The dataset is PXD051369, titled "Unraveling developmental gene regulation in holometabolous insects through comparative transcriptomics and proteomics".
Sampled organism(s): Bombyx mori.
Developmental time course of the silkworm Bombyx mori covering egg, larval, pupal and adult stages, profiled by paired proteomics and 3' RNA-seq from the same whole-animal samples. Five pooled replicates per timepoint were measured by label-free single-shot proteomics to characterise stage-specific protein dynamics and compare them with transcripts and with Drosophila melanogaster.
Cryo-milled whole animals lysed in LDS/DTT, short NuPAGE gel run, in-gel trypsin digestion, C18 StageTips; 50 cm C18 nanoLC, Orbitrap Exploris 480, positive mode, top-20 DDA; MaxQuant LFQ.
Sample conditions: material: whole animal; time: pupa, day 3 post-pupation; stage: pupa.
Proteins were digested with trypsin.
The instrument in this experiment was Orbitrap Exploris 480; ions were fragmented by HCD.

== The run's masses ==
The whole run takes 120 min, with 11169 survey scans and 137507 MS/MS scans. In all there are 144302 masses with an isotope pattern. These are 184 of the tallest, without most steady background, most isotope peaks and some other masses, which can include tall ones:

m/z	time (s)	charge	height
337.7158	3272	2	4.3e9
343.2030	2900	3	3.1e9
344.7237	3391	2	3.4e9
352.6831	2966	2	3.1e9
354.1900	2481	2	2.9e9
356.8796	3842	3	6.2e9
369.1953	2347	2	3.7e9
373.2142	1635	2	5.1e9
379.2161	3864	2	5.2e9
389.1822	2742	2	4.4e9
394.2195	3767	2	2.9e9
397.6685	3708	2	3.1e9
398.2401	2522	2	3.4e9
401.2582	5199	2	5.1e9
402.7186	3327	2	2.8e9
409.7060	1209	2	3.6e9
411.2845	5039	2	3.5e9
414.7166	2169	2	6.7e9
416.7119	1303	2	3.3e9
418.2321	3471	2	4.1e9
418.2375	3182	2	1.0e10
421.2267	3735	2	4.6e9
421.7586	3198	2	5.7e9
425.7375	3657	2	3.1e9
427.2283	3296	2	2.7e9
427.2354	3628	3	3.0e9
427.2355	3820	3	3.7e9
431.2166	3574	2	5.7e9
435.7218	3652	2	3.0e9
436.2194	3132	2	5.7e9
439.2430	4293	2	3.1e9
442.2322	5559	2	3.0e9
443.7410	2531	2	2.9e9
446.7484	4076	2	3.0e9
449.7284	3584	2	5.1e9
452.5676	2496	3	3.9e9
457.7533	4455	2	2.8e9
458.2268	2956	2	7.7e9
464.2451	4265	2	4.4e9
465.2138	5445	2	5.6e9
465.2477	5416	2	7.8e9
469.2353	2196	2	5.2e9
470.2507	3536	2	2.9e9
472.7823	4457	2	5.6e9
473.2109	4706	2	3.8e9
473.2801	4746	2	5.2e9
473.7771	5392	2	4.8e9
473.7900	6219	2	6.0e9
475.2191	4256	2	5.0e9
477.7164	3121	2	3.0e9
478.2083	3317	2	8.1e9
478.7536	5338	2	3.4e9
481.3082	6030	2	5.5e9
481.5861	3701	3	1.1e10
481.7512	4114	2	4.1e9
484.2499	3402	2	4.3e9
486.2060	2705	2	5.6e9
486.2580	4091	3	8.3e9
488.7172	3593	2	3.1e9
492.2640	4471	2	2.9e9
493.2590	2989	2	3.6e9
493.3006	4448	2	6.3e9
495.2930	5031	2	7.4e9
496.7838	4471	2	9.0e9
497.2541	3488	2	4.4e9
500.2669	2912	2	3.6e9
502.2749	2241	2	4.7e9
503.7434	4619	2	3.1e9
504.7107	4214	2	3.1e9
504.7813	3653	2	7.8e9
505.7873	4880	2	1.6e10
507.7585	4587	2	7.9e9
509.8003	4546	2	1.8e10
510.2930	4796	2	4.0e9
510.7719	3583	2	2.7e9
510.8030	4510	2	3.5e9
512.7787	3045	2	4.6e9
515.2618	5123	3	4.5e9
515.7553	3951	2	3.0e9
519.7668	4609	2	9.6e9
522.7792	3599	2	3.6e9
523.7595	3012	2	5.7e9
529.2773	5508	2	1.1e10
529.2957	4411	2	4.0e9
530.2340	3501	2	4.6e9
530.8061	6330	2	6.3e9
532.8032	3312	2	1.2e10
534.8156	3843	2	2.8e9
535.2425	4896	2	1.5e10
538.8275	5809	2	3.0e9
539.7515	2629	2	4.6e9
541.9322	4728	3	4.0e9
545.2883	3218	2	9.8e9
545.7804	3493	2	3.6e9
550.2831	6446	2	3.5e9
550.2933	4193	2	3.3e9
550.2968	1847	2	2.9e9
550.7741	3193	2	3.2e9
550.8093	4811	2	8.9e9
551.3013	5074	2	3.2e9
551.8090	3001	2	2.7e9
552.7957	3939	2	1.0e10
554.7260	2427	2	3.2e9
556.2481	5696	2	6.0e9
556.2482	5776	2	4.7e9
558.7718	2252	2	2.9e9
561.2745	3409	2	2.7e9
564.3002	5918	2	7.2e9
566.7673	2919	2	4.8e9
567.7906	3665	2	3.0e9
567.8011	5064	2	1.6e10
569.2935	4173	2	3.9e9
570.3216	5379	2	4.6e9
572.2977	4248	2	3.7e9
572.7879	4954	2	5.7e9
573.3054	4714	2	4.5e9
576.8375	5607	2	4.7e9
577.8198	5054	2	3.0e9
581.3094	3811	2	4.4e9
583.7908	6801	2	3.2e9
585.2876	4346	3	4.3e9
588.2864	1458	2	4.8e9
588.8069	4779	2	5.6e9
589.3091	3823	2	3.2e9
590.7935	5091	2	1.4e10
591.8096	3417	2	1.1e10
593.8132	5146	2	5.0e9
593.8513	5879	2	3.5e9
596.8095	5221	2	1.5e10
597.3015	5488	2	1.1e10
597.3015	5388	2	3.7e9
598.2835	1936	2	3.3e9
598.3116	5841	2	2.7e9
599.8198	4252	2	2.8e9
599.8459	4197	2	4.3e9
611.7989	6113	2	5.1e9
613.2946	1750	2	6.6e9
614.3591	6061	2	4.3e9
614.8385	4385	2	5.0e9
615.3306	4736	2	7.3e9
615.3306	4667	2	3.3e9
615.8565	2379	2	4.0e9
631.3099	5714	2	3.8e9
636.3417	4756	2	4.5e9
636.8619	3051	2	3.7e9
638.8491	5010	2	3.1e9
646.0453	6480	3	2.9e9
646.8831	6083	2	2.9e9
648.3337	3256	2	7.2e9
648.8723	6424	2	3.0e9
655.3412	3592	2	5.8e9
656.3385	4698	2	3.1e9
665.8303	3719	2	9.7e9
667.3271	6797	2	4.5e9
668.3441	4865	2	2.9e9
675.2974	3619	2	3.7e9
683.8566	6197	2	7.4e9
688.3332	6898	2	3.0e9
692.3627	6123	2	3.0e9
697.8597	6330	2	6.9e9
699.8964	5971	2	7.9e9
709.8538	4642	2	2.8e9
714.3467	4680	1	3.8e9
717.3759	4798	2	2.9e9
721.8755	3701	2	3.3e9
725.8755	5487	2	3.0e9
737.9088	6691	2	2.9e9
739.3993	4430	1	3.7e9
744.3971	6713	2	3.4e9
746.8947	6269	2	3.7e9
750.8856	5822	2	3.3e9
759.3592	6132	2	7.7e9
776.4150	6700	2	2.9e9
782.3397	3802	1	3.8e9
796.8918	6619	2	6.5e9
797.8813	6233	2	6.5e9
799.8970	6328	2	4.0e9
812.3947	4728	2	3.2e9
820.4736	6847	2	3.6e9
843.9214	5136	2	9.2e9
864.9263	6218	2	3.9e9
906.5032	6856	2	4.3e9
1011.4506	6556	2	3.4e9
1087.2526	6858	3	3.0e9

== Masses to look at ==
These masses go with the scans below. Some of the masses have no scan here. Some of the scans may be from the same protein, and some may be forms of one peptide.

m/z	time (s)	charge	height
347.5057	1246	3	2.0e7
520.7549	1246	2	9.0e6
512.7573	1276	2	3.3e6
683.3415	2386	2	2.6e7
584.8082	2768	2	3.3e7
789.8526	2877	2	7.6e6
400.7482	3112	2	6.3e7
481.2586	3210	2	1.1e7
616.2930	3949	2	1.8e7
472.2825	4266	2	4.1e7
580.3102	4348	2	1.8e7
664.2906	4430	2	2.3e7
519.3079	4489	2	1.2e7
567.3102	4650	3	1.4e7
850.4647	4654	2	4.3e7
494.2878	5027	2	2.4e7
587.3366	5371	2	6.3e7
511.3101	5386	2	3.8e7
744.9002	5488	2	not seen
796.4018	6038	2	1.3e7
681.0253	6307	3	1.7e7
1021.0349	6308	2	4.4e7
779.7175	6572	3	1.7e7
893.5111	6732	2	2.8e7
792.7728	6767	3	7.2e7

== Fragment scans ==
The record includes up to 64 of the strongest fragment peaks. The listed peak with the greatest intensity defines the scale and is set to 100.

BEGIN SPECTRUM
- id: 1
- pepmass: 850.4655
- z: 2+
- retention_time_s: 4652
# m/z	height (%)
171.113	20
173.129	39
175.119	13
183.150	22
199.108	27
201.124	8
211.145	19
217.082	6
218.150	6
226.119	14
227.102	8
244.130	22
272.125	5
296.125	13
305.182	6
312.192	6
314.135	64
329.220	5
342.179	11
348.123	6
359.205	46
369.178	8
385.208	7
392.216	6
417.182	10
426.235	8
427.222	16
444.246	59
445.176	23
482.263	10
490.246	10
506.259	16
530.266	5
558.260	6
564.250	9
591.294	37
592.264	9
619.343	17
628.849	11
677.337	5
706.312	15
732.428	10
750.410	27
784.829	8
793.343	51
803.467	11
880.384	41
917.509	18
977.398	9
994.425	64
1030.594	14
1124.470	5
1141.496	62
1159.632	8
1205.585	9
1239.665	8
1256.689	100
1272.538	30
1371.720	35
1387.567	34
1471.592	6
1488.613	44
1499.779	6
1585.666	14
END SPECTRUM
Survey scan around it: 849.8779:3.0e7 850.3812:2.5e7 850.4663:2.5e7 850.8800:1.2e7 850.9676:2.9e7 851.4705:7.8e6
Candidate peptides:
#1 SIKDPELNALLNSSAK (confidence 0.99)
Source protein: Peptidase M24 domain-containing protein (101746307, A0A8R2AWE7)
Fragment annotation:
mz,ion
173.129,a2
201.124,b2
218.150,y2
305.182,y3
312.192,b3-NH3
329.220,b3
392.216,y4
426.235,b4-H2O
427.222,b4-NH3
444.246,b4
506.259,y5
619.343,y6
628.849,y12^2
732.428,y7
750.410,y14^2
803.467,y8
917.509,y9
1030.594,y10
1159.632,y11
1239.665,y12-NH3
1256.689,y12
1371.720,y13
Likely co-fragmented peptide: IPTDMFNSSDTMPSR, charge 2, m/z 849.88; its peaks: y1 175.119, b2 211.145, y3 359.205, y4 490.246, b5 558.260, y5 591.294, y8 880.384, y9 994.425, y10 1141.496, y11 1272.538, y12 1387.567, y13 1488.613, y14 1585.666

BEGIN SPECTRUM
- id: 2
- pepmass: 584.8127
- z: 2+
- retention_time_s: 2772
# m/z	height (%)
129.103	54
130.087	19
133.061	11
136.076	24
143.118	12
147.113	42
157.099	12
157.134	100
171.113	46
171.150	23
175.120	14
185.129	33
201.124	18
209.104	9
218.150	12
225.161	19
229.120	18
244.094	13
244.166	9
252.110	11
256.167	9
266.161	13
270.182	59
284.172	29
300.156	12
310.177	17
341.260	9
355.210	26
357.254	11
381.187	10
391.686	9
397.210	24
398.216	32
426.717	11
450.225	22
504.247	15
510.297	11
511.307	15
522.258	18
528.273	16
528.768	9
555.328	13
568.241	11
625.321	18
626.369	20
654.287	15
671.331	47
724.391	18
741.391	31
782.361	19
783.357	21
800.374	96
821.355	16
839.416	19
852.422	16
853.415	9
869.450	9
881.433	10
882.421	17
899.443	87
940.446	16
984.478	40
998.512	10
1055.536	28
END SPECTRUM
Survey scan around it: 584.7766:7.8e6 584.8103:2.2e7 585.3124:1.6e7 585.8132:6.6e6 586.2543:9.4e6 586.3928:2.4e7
Candidate peptides:
#1 LGVVEC(cam)INHK (confidence 0.99)
Source protein: Peptidase M24 domain-containing protein (101746307, A0A8R2AWE7)
Fragment annotation:
mz,ion
129.103,y1-H2O
130.087,y1-NH3
143.118,a2
147.113,y1
157.099,GV internal
171.113,b2
201.124,VE-CO internal
229.120,VE internal
252.110,NH internal
256.167,GVV internal
266.161,y2-H2O
270.182,b3
284.172,y2
381.187,y3-NH3
391.686,y6-H2O^2
398.216,y3
450.225,y7^2
528.273,y9^2
671.331,y5
782.361,y6-H2O
800.374,y6
881.433,y7-H2O
882.421,y7-NH3
899.443,y7
998.512,y8
1055.536,y9

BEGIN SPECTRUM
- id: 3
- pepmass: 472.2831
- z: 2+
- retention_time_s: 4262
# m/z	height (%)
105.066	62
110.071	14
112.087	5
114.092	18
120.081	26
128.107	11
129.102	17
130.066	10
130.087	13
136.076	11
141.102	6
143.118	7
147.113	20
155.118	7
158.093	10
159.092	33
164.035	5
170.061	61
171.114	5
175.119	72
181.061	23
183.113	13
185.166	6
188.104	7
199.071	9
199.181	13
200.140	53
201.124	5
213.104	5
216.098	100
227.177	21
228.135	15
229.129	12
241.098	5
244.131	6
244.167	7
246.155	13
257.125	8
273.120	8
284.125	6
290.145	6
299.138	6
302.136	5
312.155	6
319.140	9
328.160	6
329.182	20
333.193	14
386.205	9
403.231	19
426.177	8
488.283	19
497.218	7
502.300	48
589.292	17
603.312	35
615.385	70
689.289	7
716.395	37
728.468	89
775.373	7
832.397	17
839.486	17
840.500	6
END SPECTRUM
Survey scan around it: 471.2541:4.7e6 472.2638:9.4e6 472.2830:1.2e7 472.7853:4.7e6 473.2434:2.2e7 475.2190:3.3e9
Candidate peptides:
#1 SQLLVLDR (confidence 0.99)
Source protein: Protein ROP (A0A8R1WI77)
Fragment annotation:
mz,ion
112.087,Imm-R-NH3
158.093,y1-NH3
175.119,y1
188.104,a2
199.071,b2-NH3
216.098,b2
273.120,y2-NH3
290.145,y2
312.155,b3-NH3
329.182,b3
386.205,y3-NH3
403.231,y3
502.300,y4
615.385,y5
728.468,y6

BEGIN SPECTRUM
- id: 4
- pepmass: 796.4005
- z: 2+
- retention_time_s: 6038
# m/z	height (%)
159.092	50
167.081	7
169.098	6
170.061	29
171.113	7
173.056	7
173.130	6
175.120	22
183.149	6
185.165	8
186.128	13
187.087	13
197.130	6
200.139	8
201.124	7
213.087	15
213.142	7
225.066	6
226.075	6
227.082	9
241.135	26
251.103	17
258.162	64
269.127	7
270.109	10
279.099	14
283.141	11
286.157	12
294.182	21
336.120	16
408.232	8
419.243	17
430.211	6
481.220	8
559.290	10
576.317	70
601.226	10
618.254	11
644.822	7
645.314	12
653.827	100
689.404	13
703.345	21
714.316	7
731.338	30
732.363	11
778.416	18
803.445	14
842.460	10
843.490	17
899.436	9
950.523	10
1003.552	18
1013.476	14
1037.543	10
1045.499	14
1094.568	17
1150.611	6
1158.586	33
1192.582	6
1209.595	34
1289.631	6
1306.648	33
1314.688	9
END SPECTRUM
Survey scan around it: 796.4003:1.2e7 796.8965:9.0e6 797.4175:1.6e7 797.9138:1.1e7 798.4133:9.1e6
Candidate peptides:
#1 WVPN(deam)GSFNLPANFK (confidence 0.90)
Source protein: Protein amnionless (101743254, A0A8R2AL47)
Fragment annotation:
mz,ion
159.092,Imm-W
169.098,PA internal
173.056,N(deam)G internal
197.130,VP internal
213.087,PN(deam) internal
258.162,a2
270.109,PN(deam)G internal
283.141,PAN internal
286.157,b2
294.182,y2
430.211,PANF internal
559.290,y5-NH3
576.317,y5
618.254,PN(deam)GSFN internal
644.822,y12-H2O^2
645.314,y12-NH3^2
653.827,y12^2
689.404,y6
803.445,y7
1037.543,y9
1094.568,y10
1209.595,y11
1289.631,y12-NH3
1306.648,y12

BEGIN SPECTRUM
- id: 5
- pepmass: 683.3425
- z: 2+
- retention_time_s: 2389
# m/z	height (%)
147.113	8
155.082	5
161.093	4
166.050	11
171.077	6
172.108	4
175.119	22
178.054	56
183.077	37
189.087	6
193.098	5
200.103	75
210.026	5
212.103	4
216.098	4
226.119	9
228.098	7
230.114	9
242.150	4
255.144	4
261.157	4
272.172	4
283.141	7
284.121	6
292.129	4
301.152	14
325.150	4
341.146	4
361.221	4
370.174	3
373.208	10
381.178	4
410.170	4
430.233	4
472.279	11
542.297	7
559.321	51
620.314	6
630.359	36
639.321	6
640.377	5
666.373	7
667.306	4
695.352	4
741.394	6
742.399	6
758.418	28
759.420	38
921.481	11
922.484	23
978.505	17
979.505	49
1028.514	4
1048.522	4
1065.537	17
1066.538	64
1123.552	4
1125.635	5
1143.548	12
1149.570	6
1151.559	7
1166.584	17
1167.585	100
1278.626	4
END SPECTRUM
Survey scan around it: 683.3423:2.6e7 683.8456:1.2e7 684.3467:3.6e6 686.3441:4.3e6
Candidate peptides:
#1 AQTSGYQAPTSVR (confidence 0.99)
Source protein: Protein ROP (A0A8R1WI77)
Fragment annotation:
mz,ion
161.093,TS-CO internal
171.077,TS-H2O internal
172.108,a2
175.119,y1
183.077,b2-NH3
189.087,TS internal
200.103,b2
212.103,QT-H2O internal
230.114,QT internal
283.141,b3-H2O
292.129,YQ internal
301.152,b3
361.221,y3
370.174,b4-H2O
542.297,y5-NH3
559.321,y5
630.359,y6
741.394,y7-NH3
758.418,y7
921.481,y8
978.505,y9
1065.537,y10
1166.584,y11

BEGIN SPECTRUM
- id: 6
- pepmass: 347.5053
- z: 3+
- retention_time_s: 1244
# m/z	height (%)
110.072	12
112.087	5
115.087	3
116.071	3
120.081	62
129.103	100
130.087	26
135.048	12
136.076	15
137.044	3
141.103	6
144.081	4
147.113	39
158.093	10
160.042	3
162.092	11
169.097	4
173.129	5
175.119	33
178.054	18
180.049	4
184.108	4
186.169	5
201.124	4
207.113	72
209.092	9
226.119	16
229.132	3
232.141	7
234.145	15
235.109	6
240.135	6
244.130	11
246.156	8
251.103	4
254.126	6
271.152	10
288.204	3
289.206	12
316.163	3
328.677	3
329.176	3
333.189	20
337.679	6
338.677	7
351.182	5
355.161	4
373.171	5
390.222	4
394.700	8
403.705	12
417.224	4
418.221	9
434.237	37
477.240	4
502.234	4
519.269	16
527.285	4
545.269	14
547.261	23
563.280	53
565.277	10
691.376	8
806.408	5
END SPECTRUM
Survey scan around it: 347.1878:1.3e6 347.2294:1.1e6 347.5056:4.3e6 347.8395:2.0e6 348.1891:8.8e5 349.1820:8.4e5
Candidate peptides:
#1 SFDKETSAR (confidence 0.99)
Source protein: Peptidase M24 domain-containing protein (101746307, A0A8R2AWE7)
Fragment annotation:
mz,ion
112.087,Imm-R-NH3
120.081,Imm-F
158.093,y1-NH3
175.119,y1
207.113,a2
229.132,y2-NH3
235.109,b2
244.130,DK internal
246.156,y2
316.163,y3-NH3
333.189,y3
337.679,y6-NH3^2
355.161,DKE-H2O internal
373.171,DKE internal
394.700,y7-H2O^2
403.705,y7^2
434.237,y4
477.240,y8^2
545.269,y5-H2O
563.280,y5
691.376,y6
806.408,y7

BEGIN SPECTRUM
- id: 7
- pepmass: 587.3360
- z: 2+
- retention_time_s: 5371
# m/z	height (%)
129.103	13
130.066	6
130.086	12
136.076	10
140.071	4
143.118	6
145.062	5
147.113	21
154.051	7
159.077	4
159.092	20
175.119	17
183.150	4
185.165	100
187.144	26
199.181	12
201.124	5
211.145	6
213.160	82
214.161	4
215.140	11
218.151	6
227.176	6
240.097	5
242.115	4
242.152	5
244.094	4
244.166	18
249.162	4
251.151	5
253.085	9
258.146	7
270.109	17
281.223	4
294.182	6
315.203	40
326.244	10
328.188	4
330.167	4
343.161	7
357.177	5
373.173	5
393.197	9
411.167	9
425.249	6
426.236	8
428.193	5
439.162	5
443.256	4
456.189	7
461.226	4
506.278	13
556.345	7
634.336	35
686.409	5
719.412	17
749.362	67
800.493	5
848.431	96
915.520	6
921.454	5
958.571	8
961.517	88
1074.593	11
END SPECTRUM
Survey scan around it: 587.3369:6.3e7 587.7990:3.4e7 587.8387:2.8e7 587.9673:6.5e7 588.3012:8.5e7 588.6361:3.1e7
Candidate peptides:
#1 VLIVDQLSMR (confidence 0.99)
Source protein: Protein ROP (A0A8R1WI77)
Fragment annotation:
mz,ion
175.119,y1
185.165,a2
199.181,LI-CO internal
201.124,LS internal
213.160,b2
227.176,LI internal
242.152,QL internal
244.094,DQ internal
326.244,b3
328.188,IVD internal
343.161,VDQ internal
357.177,DQL internal
393.197,y3
506.278,y4
634.336,y5
749.362,y6
848.431,y7
961.517,y8
1074.593,y9

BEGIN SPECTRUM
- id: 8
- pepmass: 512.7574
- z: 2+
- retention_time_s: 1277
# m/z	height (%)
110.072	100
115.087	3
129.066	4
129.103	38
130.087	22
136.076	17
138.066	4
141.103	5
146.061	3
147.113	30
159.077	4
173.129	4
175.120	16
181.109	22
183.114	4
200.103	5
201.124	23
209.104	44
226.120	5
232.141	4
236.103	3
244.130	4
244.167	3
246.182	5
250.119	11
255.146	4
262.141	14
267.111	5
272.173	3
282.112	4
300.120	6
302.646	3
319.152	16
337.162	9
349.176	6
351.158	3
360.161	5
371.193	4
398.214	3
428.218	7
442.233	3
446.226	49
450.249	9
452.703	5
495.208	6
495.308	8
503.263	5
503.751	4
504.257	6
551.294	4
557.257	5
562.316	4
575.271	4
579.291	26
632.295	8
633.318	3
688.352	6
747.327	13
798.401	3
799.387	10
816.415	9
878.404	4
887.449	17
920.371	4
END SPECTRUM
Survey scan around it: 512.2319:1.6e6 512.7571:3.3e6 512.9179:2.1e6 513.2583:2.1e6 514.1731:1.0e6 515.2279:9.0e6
Candidate peptides:
#1 HAQLEPSDK (confidence 0.99)
Source protein: Protein ROP (A0A8R1WI77)
Fragment annotation:
mz,ion
110.072,Imm-H
129.103,y1-H2O
130.087,y1-NH3
147.113,y1
181.109,a2
200.103,AQ internal
209.104,b2
244.130,y2-H2O
262.141,y2
282.112,PSD-H2O internal
300.120,PSD internal
319.152,b3-H2O
337.162,b3
349.176,y3
371.193,QLE internal
428.218,y4-H2O
442.233,AQLE internal
446.226,y4
450.249,b4
503.751,precursor-H2O^2
551.294,a5
557.257,y5-H2O
575.271,y5
579.291,b5
688.352,y6
798.401,y7-H2O
799.387,y7-NH3
816.415,y7
878.404,b8
887.449,y8

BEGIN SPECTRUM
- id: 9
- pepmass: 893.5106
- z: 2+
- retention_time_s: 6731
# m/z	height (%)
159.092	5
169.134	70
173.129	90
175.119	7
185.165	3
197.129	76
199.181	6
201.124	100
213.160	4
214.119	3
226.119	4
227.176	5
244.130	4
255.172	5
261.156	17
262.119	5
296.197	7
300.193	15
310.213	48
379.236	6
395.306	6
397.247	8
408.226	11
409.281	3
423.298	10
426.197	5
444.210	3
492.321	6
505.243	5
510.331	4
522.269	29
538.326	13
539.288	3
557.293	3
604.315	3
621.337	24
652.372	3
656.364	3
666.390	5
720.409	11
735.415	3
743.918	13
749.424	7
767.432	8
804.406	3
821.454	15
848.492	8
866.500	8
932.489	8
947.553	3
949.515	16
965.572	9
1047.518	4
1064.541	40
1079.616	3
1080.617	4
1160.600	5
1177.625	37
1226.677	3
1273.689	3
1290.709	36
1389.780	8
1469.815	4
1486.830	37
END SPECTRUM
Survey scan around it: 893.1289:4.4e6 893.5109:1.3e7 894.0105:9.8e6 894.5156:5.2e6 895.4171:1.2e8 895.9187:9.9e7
Candidate peptides:
#1 SIVPVLLDQTVVNFNK (confidence 0.99)
Source protein: Protein ROP (A0A8R1WI77)
Fragment annotation:
mz,ion
169.134,VP-CO internal
173.129,a2
185.165,IV-CO internal
197.129,VP internal
199.181,LL-CO internal
201.124,b2
213.160,IV internal
214.119,VN internal
227.176,LL internal
244.130,y2-NH3
261.156,y2
262.119,NF internal
296.197,VPV internal
300.193,b3
310.213,IVP internal
379.236,b4-H2O
397.247,b4
408.226,y3
409.281,IVPV internal
423.298,PVLL internal
444.210,DQTV internal
505.243,y4-NH3
522.269,y4
538.326,PVLLD internal
604.315,y5-NH3
621.337,y5
720.409,y6
743.918,y13^2
821.454,y7
932.489,y8-NH3
947.553,b9-H2O
949.515,y8
965.572,b9
1047.518,y9-NH3
1064.541,y9
1160.600,y10-NH3
1177.625,y10
1273.689,y11-NH3
1290.709,y11
1389.780,y12
1469.815,y13-NH3
1486.830,y13

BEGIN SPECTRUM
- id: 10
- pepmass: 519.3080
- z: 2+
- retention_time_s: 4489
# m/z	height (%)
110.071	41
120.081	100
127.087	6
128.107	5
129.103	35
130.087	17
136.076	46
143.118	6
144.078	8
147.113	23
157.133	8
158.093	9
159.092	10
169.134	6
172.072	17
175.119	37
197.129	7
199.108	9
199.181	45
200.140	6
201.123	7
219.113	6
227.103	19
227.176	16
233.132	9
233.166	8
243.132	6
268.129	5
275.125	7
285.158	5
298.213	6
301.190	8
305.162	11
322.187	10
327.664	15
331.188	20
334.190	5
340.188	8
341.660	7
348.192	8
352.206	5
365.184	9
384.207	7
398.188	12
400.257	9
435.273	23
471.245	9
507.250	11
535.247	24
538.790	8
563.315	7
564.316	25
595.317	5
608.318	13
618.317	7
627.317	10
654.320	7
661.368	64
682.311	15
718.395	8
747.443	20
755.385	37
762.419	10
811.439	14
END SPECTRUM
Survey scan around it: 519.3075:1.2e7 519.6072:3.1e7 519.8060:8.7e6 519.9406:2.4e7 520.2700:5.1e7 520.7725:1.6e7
Candidate peptides:
#1 IIALYVM(ox)AK (confidence 0.99)
Source protein: Protein ROP (A0A8R1WI77)
Fragment annotation:
mz,ion
129.103,y1-H2O
130.087,y1-NH3
136.076,Imm-Y
147.113,y1
199.181,a2
200.140,y2-H2O
201.123,y2-NH3
227.176,b2
298.213,b3
301.190,y3-CH4SO
365.184,y3
400.257,y4-CH4SO
563.315,y5-CH4SO
627.317,y5
747.443,y7-CH4SO
811.439,y7
Likely co-fragmented peptide: M(ox)LHHFLTPEIFR, charge 3, m/z 519.61; its peaks: y1 175.119, y2 322.187, b3 398.188, y3 435.273, b4 535.247, y4 564.316, y5 661.368, b5 682.311, y6 762.419

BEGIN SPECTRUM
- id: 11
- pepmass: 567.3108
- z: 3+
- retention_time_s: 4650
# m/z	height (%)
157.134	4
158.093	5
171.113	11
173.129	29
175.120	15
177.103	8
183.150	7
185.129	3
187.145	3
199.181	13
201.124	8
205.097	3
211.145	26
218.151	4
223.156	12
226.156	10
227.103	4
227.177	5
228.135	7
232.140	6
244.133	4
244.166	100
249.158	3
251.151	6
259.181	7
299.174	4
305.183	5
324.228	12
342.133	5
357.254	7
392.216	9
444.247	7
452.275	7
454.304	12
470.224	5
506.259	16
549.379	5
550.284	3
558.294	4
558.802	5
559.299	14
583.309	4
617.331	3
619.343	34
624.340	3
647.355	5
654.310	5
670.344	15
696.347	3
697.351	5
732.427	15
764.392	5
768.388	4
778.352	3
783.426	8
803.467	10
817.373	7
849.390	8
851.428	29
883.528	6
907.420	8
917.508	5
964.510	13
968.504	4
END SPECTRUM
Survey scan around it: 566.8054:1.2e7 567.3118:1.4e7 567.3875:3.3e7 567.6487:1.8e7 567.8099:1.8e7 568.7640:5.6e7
The same neutral mass as scan 1, in a different charge state and at about the same time. The peaks in common include scan 1's y2, y3, y4, y5, y6, y7, y8 and y9.
Candidate peptides:
#1 SIKDPELNALLNSSAK (confidence 0.99)
Source protein: Peptidase M24 domain-containing protein (101746307, A0A8R2AWE7)
Fragment annotation:
mz,ion
173.129,a2
201.124,b2
218.151,y2
299.174,LNA internal
305.183,y3
342.133,DPE internal
392.216,y4
444.247,b4
470.224,KDPE internal
506.259,y5
619.343,y6
670.344,b6
732.427,y7
783.426,b7
803.467,y8
917.508,y9
968.504,b9

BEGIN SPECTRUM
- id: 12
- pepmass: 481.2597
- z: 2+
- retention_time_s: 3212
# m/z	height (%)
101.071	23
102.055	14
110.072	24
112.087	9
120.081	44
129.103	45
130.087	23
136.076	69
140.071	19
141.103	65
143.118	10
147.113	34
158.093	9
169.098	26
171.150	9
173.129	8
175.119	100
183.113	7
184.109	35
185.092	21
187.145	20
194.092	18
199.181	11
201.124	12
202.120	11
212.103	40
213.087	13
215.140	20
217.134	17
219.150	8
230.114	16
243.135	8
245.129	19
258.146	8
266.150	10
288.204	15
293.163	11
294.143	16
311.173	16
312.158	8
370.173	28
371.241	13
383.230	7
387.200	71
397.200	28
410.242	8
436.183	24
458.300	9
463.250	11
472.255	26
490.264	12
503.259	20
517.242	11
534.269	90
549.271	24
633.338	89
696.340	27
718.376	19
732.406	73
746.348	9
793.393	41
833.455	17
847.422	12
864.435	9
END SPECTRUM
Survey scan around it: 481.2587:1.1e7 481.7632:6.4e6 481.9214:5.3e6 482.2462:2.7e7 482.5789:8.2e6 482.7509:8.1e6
Candidate peptides:
#1 QTVVFPDR (confidence 0.99)
Source protein: Protein amnionless (101743254, A0A8R2AL47)
Fragment annotation:
mz,ion
101.071,a1
112.087,Imm-R-NH3
120.081,Imm-F
158.093,y1-NH3
173.129,TV-CO internal
175.119,y1
183.113,TV-H2O internal
201.124,TV internal
202.120,a2
212.103,b2-H2O
213.087,b2-NH3
217.134,FP-CO internal
230.114,b2
245.129,FP internal
311.173,b3-H2O
312.158,b3-NH3
370.173,y3-NH3
387.200,y3
410.242,b4-H2O
472.255,precursor-H2O^2
517.242,y4-NH3
534.269,y4
633.338,y5
732.406,y6
833.455,y7

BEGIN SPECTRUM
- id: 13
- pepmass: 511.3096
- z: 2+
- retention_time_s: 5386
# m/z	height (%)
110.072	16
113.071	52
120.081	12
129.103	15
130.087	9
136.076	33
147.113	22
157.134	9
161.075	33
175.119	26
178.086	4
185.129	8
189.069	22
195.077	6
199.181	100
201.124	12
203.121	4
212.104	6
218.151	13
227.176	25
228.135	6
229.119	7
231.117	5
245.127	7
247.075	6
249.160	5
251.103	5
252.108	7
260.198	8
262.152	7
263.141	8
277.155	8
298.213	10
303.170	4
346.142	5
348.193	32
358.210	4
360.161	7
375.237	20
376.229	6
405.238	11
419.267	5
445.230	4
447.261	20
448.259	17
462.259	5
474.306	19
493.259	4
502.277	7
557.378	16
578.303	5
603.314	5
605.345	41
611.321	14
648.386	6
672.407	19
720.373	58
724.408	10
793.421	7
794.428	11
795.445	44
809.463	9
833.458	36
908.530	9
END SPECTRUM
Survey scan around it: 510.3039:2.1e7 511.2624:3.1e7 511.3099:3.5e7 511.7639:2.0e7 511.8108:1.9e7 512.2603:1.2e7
Against scan 10, this peptide measures about 16.00 Da lighter. Shared peaks include scan 10's b2, b3 and y1. Shifted by that mass: that scan's y5 to 611.321, y7 to 795.445.
Candidate peptides:
#1 IIALYVMAK (confidence 0.99)
Source protein: Protein ROP (A0A8R1WI77)
Fragment annotation:
mz,ion
129.103,y1-H2O
130.087,y1-NH3
136.076,Imm-Y
147.113,y1
199.181,a2
201.124,y2-NH3
218.151,y2
227.176,b2
298.213,b3
348.193,ALY internal
447.261,ALYV internal
448.259,y4
611.321,y5
724.408,y6
795.445,y7
908.530,y8
Likely co-fragmented peptide: GMLDMVISR, charge 2, m/z 511.26; its peaks: y1 175.119, b2 189.069, y2 262.152, y3 375.237, y4 474.306, y5 605.345, y6 720.373, y7 833.458

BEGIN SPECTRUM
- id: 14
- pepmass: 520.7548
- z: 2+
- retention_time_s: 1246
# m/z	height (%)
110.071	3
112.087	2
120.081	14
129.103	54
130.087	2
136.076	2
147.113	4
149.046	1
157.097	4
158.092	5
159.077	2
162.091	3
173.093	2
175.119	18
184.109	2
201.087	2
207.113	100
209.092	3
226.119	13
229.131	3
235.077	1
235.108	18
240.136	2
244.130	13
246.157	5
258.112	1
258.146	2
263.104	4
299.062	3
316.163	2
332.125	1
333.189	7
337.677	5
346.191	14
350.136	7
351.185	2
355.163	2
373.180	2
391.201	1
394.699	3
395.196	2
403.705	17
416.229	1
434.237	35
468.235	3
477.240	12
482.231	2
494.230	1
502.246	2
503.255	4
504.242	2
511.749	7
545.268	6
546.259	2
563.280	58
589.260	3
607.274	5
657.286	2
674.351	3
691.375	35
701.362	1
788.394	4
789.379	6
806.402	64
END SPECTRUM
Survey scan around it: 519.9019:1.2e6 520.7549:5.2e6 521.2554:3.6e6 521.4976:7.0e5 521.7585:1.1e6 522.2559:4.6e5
Same neutral mass as scan 6, at another charge and at about the same time. Shared peaks include scan 6's y2, y3, y4, y5, y6, y7, y7^2 and y8^2.
Candidate peptides:
#1 SFDKETSAR (confidence 0.99)
Source protein: Peptidase M24 domain-containing protein (101746307, A0A8R2AWE7)
Fragment annotation:
mz,ion
112.087,Imm-R-NH3
120.081,Imm-F
158.092,y1-NH3
159.077,SA internal
175.119,y1
207.113,a2
229.131,y2-NH3
235.108,b2
240.136,KE-H2O internal
244.130,DK internal
246.157,y2
258.146,KE internal
263.104,FD internal
316.163,y3-NH3
332.125,b3-H2O
333.189,y3
337.677,y6-NH3^2
346.191,y6^2
350.136,b3
391.201,FDK internal
394.699,y7-H2O^2
395.196,y7-NH3^2
403.705,y7^2
416.229,y4-H2O
434.237,y4
468.235,y8-H2O^2
477.240,y8^2
511.749,precursor-H2O^2
545.268,y5-H2O
546.259,y5-NH3
563.280,y5
589.260,b5-H2O
607.274,b5
674.351,y6-NH3
691.375,y6
788.394,y7-H2O
789.379,y7-NH3
806.402,y7

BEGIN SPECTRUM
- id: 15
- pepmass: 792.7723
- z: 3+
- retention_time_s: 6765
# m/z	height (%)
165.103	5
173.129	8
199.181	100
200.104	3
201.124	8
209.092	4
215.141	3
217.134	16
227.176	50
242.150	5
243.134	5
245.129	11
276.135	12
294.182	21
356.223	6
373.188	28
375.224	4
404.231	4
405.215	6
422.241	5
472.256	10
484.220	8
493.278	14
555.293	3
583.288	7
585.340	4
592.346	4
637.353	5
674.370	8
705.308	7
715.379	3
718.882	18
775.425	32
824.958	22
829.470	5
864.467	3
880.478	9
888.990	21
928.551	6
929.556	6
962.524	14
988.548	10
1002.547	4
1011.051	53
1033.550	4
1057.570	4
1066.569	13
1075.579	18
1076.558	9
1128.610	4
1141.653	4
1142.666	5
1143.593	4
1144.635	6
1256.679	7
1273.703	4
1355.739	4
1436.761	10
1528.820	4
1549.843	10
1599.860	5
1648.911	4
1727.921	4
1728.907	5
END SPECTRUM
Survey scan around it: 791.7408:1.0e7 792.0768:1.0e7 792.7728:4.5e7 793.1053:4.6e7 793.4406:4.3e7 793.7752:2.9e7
Candidate peptides:
#1 LIEPFQVLYERPGELVAQFK (confidence 0.99)
Source protein: Peptidase M24 domain-containing protein (101746307, A0A8R2AWE7)
Fragment annotation:
mz,ion
199.181,a2
200.104,AQ internal
215.141,IE-CO internal
217.134,PF-CO internal
227.176,b2
243.134,IE internal
245.129,PF internal
276.135,FQ internal
294.182,y2
356.223,b3
373.188,PFQ internal
404.231,y3-H2O
405.215,y3-NH3
422.241,y3
472.256,PFQV internal
493.278,y4
585.340,PFQVL internal
592.346,y5
637.353,y11^2
674.370,y17^3
718.882,y12^2
775.425,y13^2
824.958,y14^2
880.478,y15-NH3^2
888.990,y15^2
962.524,y16^2
988.548,y9
1011.051,y17^2
1033.550,b18-NH3^2
1066.569,y18-H2O^2
1075.579,y18^2
1256.679,y11-NH3
1273.703,y11
1436.761,y12
1549.843,y13
1648.911,y14

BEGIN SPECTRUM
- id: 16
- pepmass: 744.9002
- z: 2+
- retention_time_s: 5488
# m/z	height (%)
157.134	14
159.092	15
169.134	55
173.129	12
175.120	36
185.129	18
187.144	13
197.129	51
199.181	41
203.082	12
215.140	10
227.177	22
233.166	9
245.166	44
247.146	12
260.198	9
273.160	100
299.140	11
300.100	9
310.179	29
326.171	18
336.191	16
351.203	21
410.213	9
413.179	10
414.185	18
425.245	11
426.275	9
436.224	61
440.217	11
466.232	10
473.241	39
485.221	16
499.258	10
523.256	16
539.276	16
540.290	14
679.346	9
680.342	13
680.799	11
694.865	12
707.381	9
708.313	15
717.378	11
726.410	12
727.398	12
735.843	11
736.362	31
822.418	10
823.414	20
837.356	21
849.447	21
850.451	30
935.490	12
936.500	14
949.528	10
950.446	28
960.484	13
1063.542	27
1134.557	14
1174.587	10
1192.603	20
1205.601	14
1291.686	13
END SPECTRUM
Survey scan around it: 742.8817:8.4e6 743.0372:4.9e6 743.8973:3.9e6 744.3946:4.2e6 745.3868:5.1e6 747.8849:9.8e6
Candidate peptides:
#1 AIVAALLESTSEER (confidence 0.99)
Source protein: Large ribosomal subunit protein mL44 (A0A8R2M326)
Fragment annotation:
mz,ion
157.134,a2
175.120,y1
185.129,b2
426.275,b5
523.256,y9-H2O^2
708.313,y6
837.356,y7
950.446,y8
1063.542,y9
1134.557,y10
1205.601,y11

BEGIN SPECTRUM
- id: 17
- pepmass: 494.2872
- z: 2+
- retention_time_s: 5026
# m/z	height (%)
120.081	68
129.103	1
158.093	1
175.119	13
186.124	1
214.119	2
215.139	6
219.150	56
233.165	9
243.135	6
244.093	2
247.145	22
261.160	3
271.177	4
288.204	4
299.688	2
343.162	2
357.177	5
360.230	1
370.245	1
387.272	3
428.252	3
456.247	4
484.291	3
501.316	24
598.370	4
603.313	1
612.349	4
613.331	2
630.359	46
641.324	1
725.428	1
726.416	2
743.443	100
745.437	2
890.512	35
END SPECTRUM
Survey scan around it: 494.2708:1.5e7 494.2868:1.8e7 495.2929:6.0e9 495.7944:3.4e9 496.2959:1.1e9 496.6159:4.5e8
Candidate peptides:
#1 IEFPVINR (confidence 0.90)
#2 IEFPVNIR (confidence 0.05)
The order of two neighbouring residues is in doubt.
Source protein: Protein amnionless (101743254, A0A8R2AL47)
Fragment annotation (best match):
mz,ion
120.081,Imm-F
158.093,y1-NH3
175.119,y1
215.139,a2
243.135,b2
299.688,y5^2
484.291,y4-NH3
501.316,y4
598.370,y5
745.437,y6

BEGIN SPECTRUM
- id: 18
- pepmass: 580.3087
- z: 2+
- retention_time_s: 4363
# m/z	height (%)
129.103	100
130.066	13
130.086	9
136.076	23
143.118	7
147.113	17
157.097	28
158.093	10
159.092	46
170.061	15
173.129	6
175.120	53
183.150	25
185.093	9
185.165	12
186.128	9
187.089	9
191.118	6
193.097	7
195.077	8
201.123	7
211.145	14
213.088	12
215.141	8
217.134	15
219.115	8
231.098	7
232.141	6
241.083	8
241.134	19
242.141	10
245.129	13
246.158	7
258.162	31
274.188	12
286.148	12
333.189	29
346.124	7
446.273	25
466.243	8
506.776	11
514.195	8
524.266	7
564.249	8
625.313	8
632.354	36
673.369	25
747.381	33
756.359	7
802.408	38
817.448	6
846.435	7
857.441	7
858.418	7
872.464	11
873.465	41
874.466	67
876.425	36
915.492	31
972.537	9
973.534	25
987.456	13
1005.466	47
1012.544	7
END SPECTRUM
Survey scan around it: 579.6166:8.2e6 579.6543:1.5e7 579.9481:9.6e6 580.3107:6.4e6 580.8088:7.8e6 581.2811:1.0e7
Candidate peptides:
#1 FPLEGVNEVR (confidence 0.95)
Source protein: Large ribosomal subunit protein mL44 (A0A8R2M326)
Fragment annotation:
mz,ion
158.093,y1-NH3
175.120,y1
217.134,a2
245.129,b2
274.188,y2
506.776,y9^2
673.369,y6
802.408,y7
915.492,y8
1012.544,y9
Likely co-fragmented peptide: GVEEDWLSAR, charge 2, m/z 581.28; its peaks: b2 157.097, y2 246.158, y3 333.189, y4 446.273, y5 632.354, y6 747.381, y7 876.425, y8 1005.466

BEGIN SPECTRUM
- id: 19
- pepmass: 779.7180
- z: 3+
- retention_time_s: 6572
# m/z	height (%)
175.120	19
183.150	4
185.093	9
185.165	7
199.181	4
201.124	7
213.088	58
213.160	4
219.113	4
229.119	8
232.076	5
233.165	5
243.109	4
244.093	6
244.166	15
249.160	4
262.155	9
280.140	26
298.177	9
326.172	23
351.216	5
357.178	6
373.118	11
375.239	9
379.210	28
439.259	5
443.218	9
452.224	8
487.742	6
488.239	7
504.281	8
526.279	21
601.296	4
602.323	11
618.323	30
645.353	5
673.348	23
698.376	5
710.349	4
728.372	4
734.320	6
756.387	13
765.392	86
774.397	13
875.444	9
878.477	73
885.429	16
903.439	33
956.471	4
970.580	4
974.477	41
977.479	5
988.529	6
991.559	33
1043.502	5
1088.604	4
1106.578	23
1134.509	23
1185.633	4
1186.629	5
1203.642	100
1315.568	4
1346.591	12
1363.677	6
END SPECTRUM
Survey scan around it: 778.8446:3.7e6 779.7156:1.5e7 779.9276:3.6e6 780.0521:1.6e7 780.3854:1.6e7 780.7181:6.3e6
Candidate peptides:
#1 AAHVFFTEAC(cam)PDILFNELSR (confidence 0.99)
Source protein: Protein ROP (A0A8R1WI77)
Fragment annotation:
mz,ion
175.120,y1
185.093,PD-CO internal
201.124,LS internal
213.088,PD internal
229.119,DI internal
232.076,AC(cam) internal
244.093,NE internal
262.155,y2
280.140,b3
326.172,PDI internal
351.216,a4
357.178,NEL internal
373.118,C(cam)PD internal
375.239,y3
379.210,b4
439.259,PDIL internal
443.218,b8-H2O^2
452.224,b8^2
487.742,b9^2
504.281,y4
526.279,b5
601.296,y5-NH3
602.323,y10^2
618.323,y5
645.353,a6
673.348,b6
756.387,b7-H2O
765.392,y6
774.397,b7
875.444,a8
878.477,y7
885.429,b8-H2O
903.439,b8
956.471,b9-H2O
974.477,b9
991.559,y8
1134.509,b10
1185.633,y10-H2O
1186.629,y10-H2O isotope
1203.642,y10
1346.591,b12
1363.677,y11

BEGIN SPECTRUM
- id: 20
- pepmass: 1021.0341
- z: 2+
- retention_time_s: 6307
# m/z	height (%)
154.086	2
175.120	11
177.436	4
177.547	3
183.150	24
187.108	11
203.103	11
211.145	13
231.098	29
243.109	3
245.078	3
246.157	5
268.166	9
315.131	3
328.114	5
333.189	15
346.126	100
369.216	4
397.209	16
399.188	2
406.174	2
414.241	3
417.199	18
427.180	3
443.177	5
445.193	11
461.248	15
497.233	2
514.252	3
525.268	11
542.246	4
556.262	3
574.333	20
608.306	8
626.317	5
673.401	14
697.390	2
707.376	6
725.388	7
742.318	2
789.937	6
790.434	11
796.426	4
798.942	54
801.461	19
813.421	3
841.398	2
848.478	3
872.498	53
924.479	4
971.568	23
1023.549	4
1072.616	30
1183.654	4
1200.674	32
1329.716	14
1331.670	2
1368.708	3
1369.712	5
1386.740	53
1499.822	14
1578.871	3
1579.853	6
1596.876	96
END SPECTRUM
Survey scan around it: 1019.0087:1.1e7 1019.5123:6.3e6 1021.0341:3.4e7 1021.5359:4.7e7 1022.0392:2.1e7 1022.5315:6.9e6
Candidate peptides:
#1 TEDVPLGEQTVAQVLQSAR (confidence 0.99)
Source protein: Coatomer subunit zeta (COPZ, D2Y4R7)
Fragment annotation:
mz,ion
175.120,y1
183.150,PL-CO internal
203.103,a2
211.145,PL internal
231.098,b2
245.078,ED internal
246.157,y2
268.166,PLG internal
315.131,GEQ internal
328.114,b3-H2O
333.189,y3
346.126,b3
397.209,PLGE internal
417.199,a4
427.180,b4-H2O
445.193,b4
461.248,y4
514.252,a5
525.268,PLGEQ internal
542.246,b5
574.333,y5
626.317,PLGEQT internal
673.401,y6
789.937,y15-H2O^2
790.434,y15-NH3^2
798.942,y15^2
801.461,y7
841.398,b8
848.478,y16^2
872.498,y8
971.568,y9
1072.616,y10
1183.654,y11-NH3
1200.674,y11
1329.716,y12
1369.712,y13-NH3
1386.740,y13
1499.822,y14
1578.871,y15-H2O
1579.853,y15-NH3
1596.876,y15

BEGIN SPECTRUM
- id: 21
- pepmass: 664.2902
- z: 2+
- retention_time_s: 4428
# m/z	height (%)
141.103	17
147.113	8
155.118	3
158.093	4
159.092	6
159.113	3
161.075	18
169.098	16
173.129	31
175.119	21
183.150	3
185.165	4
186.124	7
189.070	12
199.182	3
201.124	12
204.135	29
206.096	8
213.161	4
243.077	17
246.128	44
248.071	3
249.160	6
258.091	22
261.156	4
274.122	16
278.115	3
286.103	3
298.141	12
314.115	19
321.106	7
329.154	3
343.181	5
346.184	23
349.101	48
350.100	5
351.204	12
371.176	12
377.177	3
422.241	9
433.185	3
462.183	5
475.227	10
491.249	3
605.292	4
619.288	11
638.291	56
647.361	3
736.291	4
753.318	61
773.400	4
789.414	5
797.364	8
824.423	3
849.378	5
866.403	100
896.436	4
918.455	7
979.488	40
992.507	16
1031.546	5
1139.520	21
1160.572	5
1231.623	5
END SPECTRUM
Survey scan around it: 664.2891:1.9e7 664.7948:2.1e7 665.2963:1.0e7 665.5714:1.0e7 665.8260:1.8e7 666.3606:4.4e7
Candidate peptides:
#1 GMC(cam)ILDYEGNR (confidence 0.99)
Source protein: Coatomer subunit zeta (COPZ, D2Y4R7)
Fragment annotation:
mz,ion
158.093,y1-NH3
161.075,a2
175.119,y1
189.070,b2
246.128,C(cam)I-CO internal
274.122,C(cam)I internal
321.106,a3
329.154,y3-NH3
346.184,y3
349.101,b3
462.183,b4
475.227,y4
638.291,y5
736.291,y6-NH3
753.318,y6
849.378,y7-NH3
866.403,y7
979.488,y8
1139.520,y9

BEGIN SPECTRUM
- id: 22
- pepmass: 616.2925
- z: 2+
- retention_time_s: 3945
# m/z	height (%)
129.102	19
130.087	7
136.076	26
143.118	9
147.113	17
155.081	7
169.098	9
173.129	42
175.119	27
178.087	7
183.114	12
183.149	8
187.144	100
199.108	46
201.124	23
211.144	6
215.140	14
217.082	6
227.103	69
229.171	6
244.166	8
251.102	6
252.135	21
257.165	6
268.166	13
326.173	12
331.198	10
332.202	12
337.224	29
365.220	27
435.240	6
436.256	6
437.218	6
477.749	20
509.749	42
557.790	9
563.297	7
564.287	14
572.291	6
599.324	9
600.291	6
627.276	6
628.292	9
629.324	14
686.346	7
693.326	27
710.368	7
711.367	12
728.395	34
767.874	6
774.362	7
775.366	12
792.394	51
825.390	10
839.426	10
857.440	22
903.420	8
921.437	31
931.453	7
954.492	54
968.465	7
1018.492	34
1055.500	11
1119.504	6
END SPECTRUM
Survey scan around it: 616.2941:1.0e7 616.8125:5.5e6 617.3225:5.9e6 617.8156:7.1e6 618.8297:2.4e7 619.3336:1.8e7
Candidate peptides: no peptide assigned
Some peaks fit a peptide that may have been co-isolated: TIPEVEEM(ox)LR, charge 2, m/z 616.81; its peaks: y1 175.119, b2 215.140, y3 435.240, y5 693.326, y6 792.394, y7 921.437, y8 1018.492

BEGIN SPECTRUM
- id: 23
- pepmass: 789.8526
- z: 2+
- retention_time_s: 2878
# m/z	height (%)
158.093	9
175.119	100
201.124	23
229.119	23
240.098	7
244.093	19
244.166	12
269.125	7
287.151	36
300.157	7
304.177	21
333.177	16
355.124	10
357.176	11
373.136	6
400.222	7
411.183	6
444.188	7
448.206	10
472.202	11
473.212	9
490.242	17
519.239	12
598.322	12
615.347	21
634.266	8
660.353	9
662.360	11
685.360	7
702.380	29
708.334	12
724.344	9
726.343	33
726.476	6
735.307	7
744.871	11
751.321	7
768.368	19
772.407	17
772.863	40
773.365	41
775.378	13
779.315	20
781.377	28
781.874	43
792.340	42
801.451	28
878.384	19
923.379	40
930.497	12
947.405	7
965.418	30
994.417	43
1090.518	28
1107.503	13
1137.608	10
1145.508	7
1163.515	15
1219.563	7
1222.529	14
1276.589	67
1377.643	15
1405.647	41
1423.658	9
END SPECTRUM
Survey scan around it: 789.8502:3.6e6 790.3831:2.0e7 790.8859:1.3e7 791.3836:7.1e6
Candidate peptides:
#1 VEQDLAMGTDADGEK (confidence 0.99)
Source protein: Protein ROP (A0A8R1WI77)
Fragment annotation:
mz,ion
201.124,a2
229.119,b2
244.093,ADG internal
300.157,DLA internal
333.177,y3
355.124,EQD-H2O internal
357.176,b3
373.136,EQD internal
448.206,y4
472.202,b4
519.239,y5
634.266,y6
735.307,y7
792.340,y8
923.379,y9
994.417,y10
1107.503,y11
1222.529,y12

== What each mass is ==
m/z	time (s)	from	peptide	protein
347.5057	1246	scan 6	SFDKETSAR	Peptidase M24 domain-containing protein (A0A8R2AWE7)
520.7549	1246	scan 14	SFDKETSAR	Peptidase M24 domain-containing protein (A0A8R2AWE7)
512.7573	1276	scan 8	HAQLEPSDK	Protein ROP (A0A8R1WI77)
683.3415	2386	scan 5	AQTSGYQAPTSVR	Protein ROP (A0A8R1WI77)
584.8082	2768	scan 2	LGVVEC(cam)INHK	Peptidase M24 domain-containing protein (A0A8R2AWE7)
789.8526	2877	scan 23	VEQDLAMGTDADGEK	Protein ROP (A0A8R1WI77)
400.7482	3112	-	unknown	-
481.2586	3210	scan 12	QTVVFPDR	Protein amnionless (A0A8R2AL47)
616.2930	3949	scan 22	unknown	-
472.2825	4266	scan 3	SQLLVLDR	Protein ROP (A0A8R1WI77)
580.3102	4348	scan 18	FPLEGVNEVR	Large ribosomal subunit protein mL44 (A0A8R2M326)
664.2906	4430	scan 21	GMC(cam)ILDYEGNR	COPZ
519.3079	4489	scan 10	IIALYVM(ox)AK	Protein ROP (A0A8R1WI77)
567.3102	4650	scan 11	SIKDPELNALLNSSAK	Peptidase M24 domain-containing protein (A0A8R2AWE7)
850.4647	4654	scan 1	SIKDPELNALLNSSAK	Peptidase M24 domain-containing protein (A0A8R2AWE7)
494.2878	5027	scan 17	IEFPVINR	Protein amnionless (A0A8R2AL47)
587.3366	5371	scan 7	VLIVDQLSMR	Protein ROP (A0A8R1WI77)
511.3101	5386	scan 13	IIALYVMAK	Protein ROP (A0A8R1WI77)
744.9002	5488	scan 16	AIVAALLESTSEER	Large ribosomal subunit protein mL44 (A0A8R2M326)
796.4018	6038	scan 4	WVPN(deam)GSFNLPANFK	Protein amnionless (A0A8R2AL47)
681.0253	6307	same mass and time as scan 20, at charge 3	TEDVPLGEQTVAQVLQSAR	COPZ
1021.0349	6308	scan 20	TEDVPLGEQTVAQVLQSAR	COPZ
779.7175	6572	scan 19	AAHVFFTEAC(cam)PDILFNELSR	Protein ROP (A0A8R1WI77)
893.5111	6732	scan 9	SIVPVLLDQTVVNFNK	Protein ROP (A0A8R1WI77)
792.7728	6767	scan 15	LIEPFQVLYERPGELVAQFK	Peptidase M24 domain-containing protein (A0A8R2AWE7)

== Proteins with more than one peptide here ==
- Scans 1, 2, 6, 11, 14 and 15: 4 peptides of Peptidase M24 domain-containing protein (101746307, A0A8R2AWE7). These scans cover residues 277-315 and 343-358 of its 379 residues.
- Scans 3, 5, 7, 8, 9, 10, 13, 19 and 23: 8 peptides of Protein ROP (A0A8R1WI77). These scans cover residues 33-42, 104-123, 231-238, 368-382, 389-404, 407-415, 429-437 and 506-518 of its 587 residues.
- Scans 4, 12 and 17: 3 peptides of Protein amnionless (101743254, A0A8R2AL47). These scans cover residues 24-37, 46-53 and 365-372 of its 427 residues.
- Scans 16 and 18: 2 peptides of Large ribosomal subunit protein mL44 (A0A8R2M326). These scans cover residues 136-145 and 185-198 of its 322 residues.
- Scans 20 and 21: 2 peptides of Coatomer subunit zeta (COPZ, D2Y4R7). These scans cover residues 20-30 and 156-174 of its 183 residues.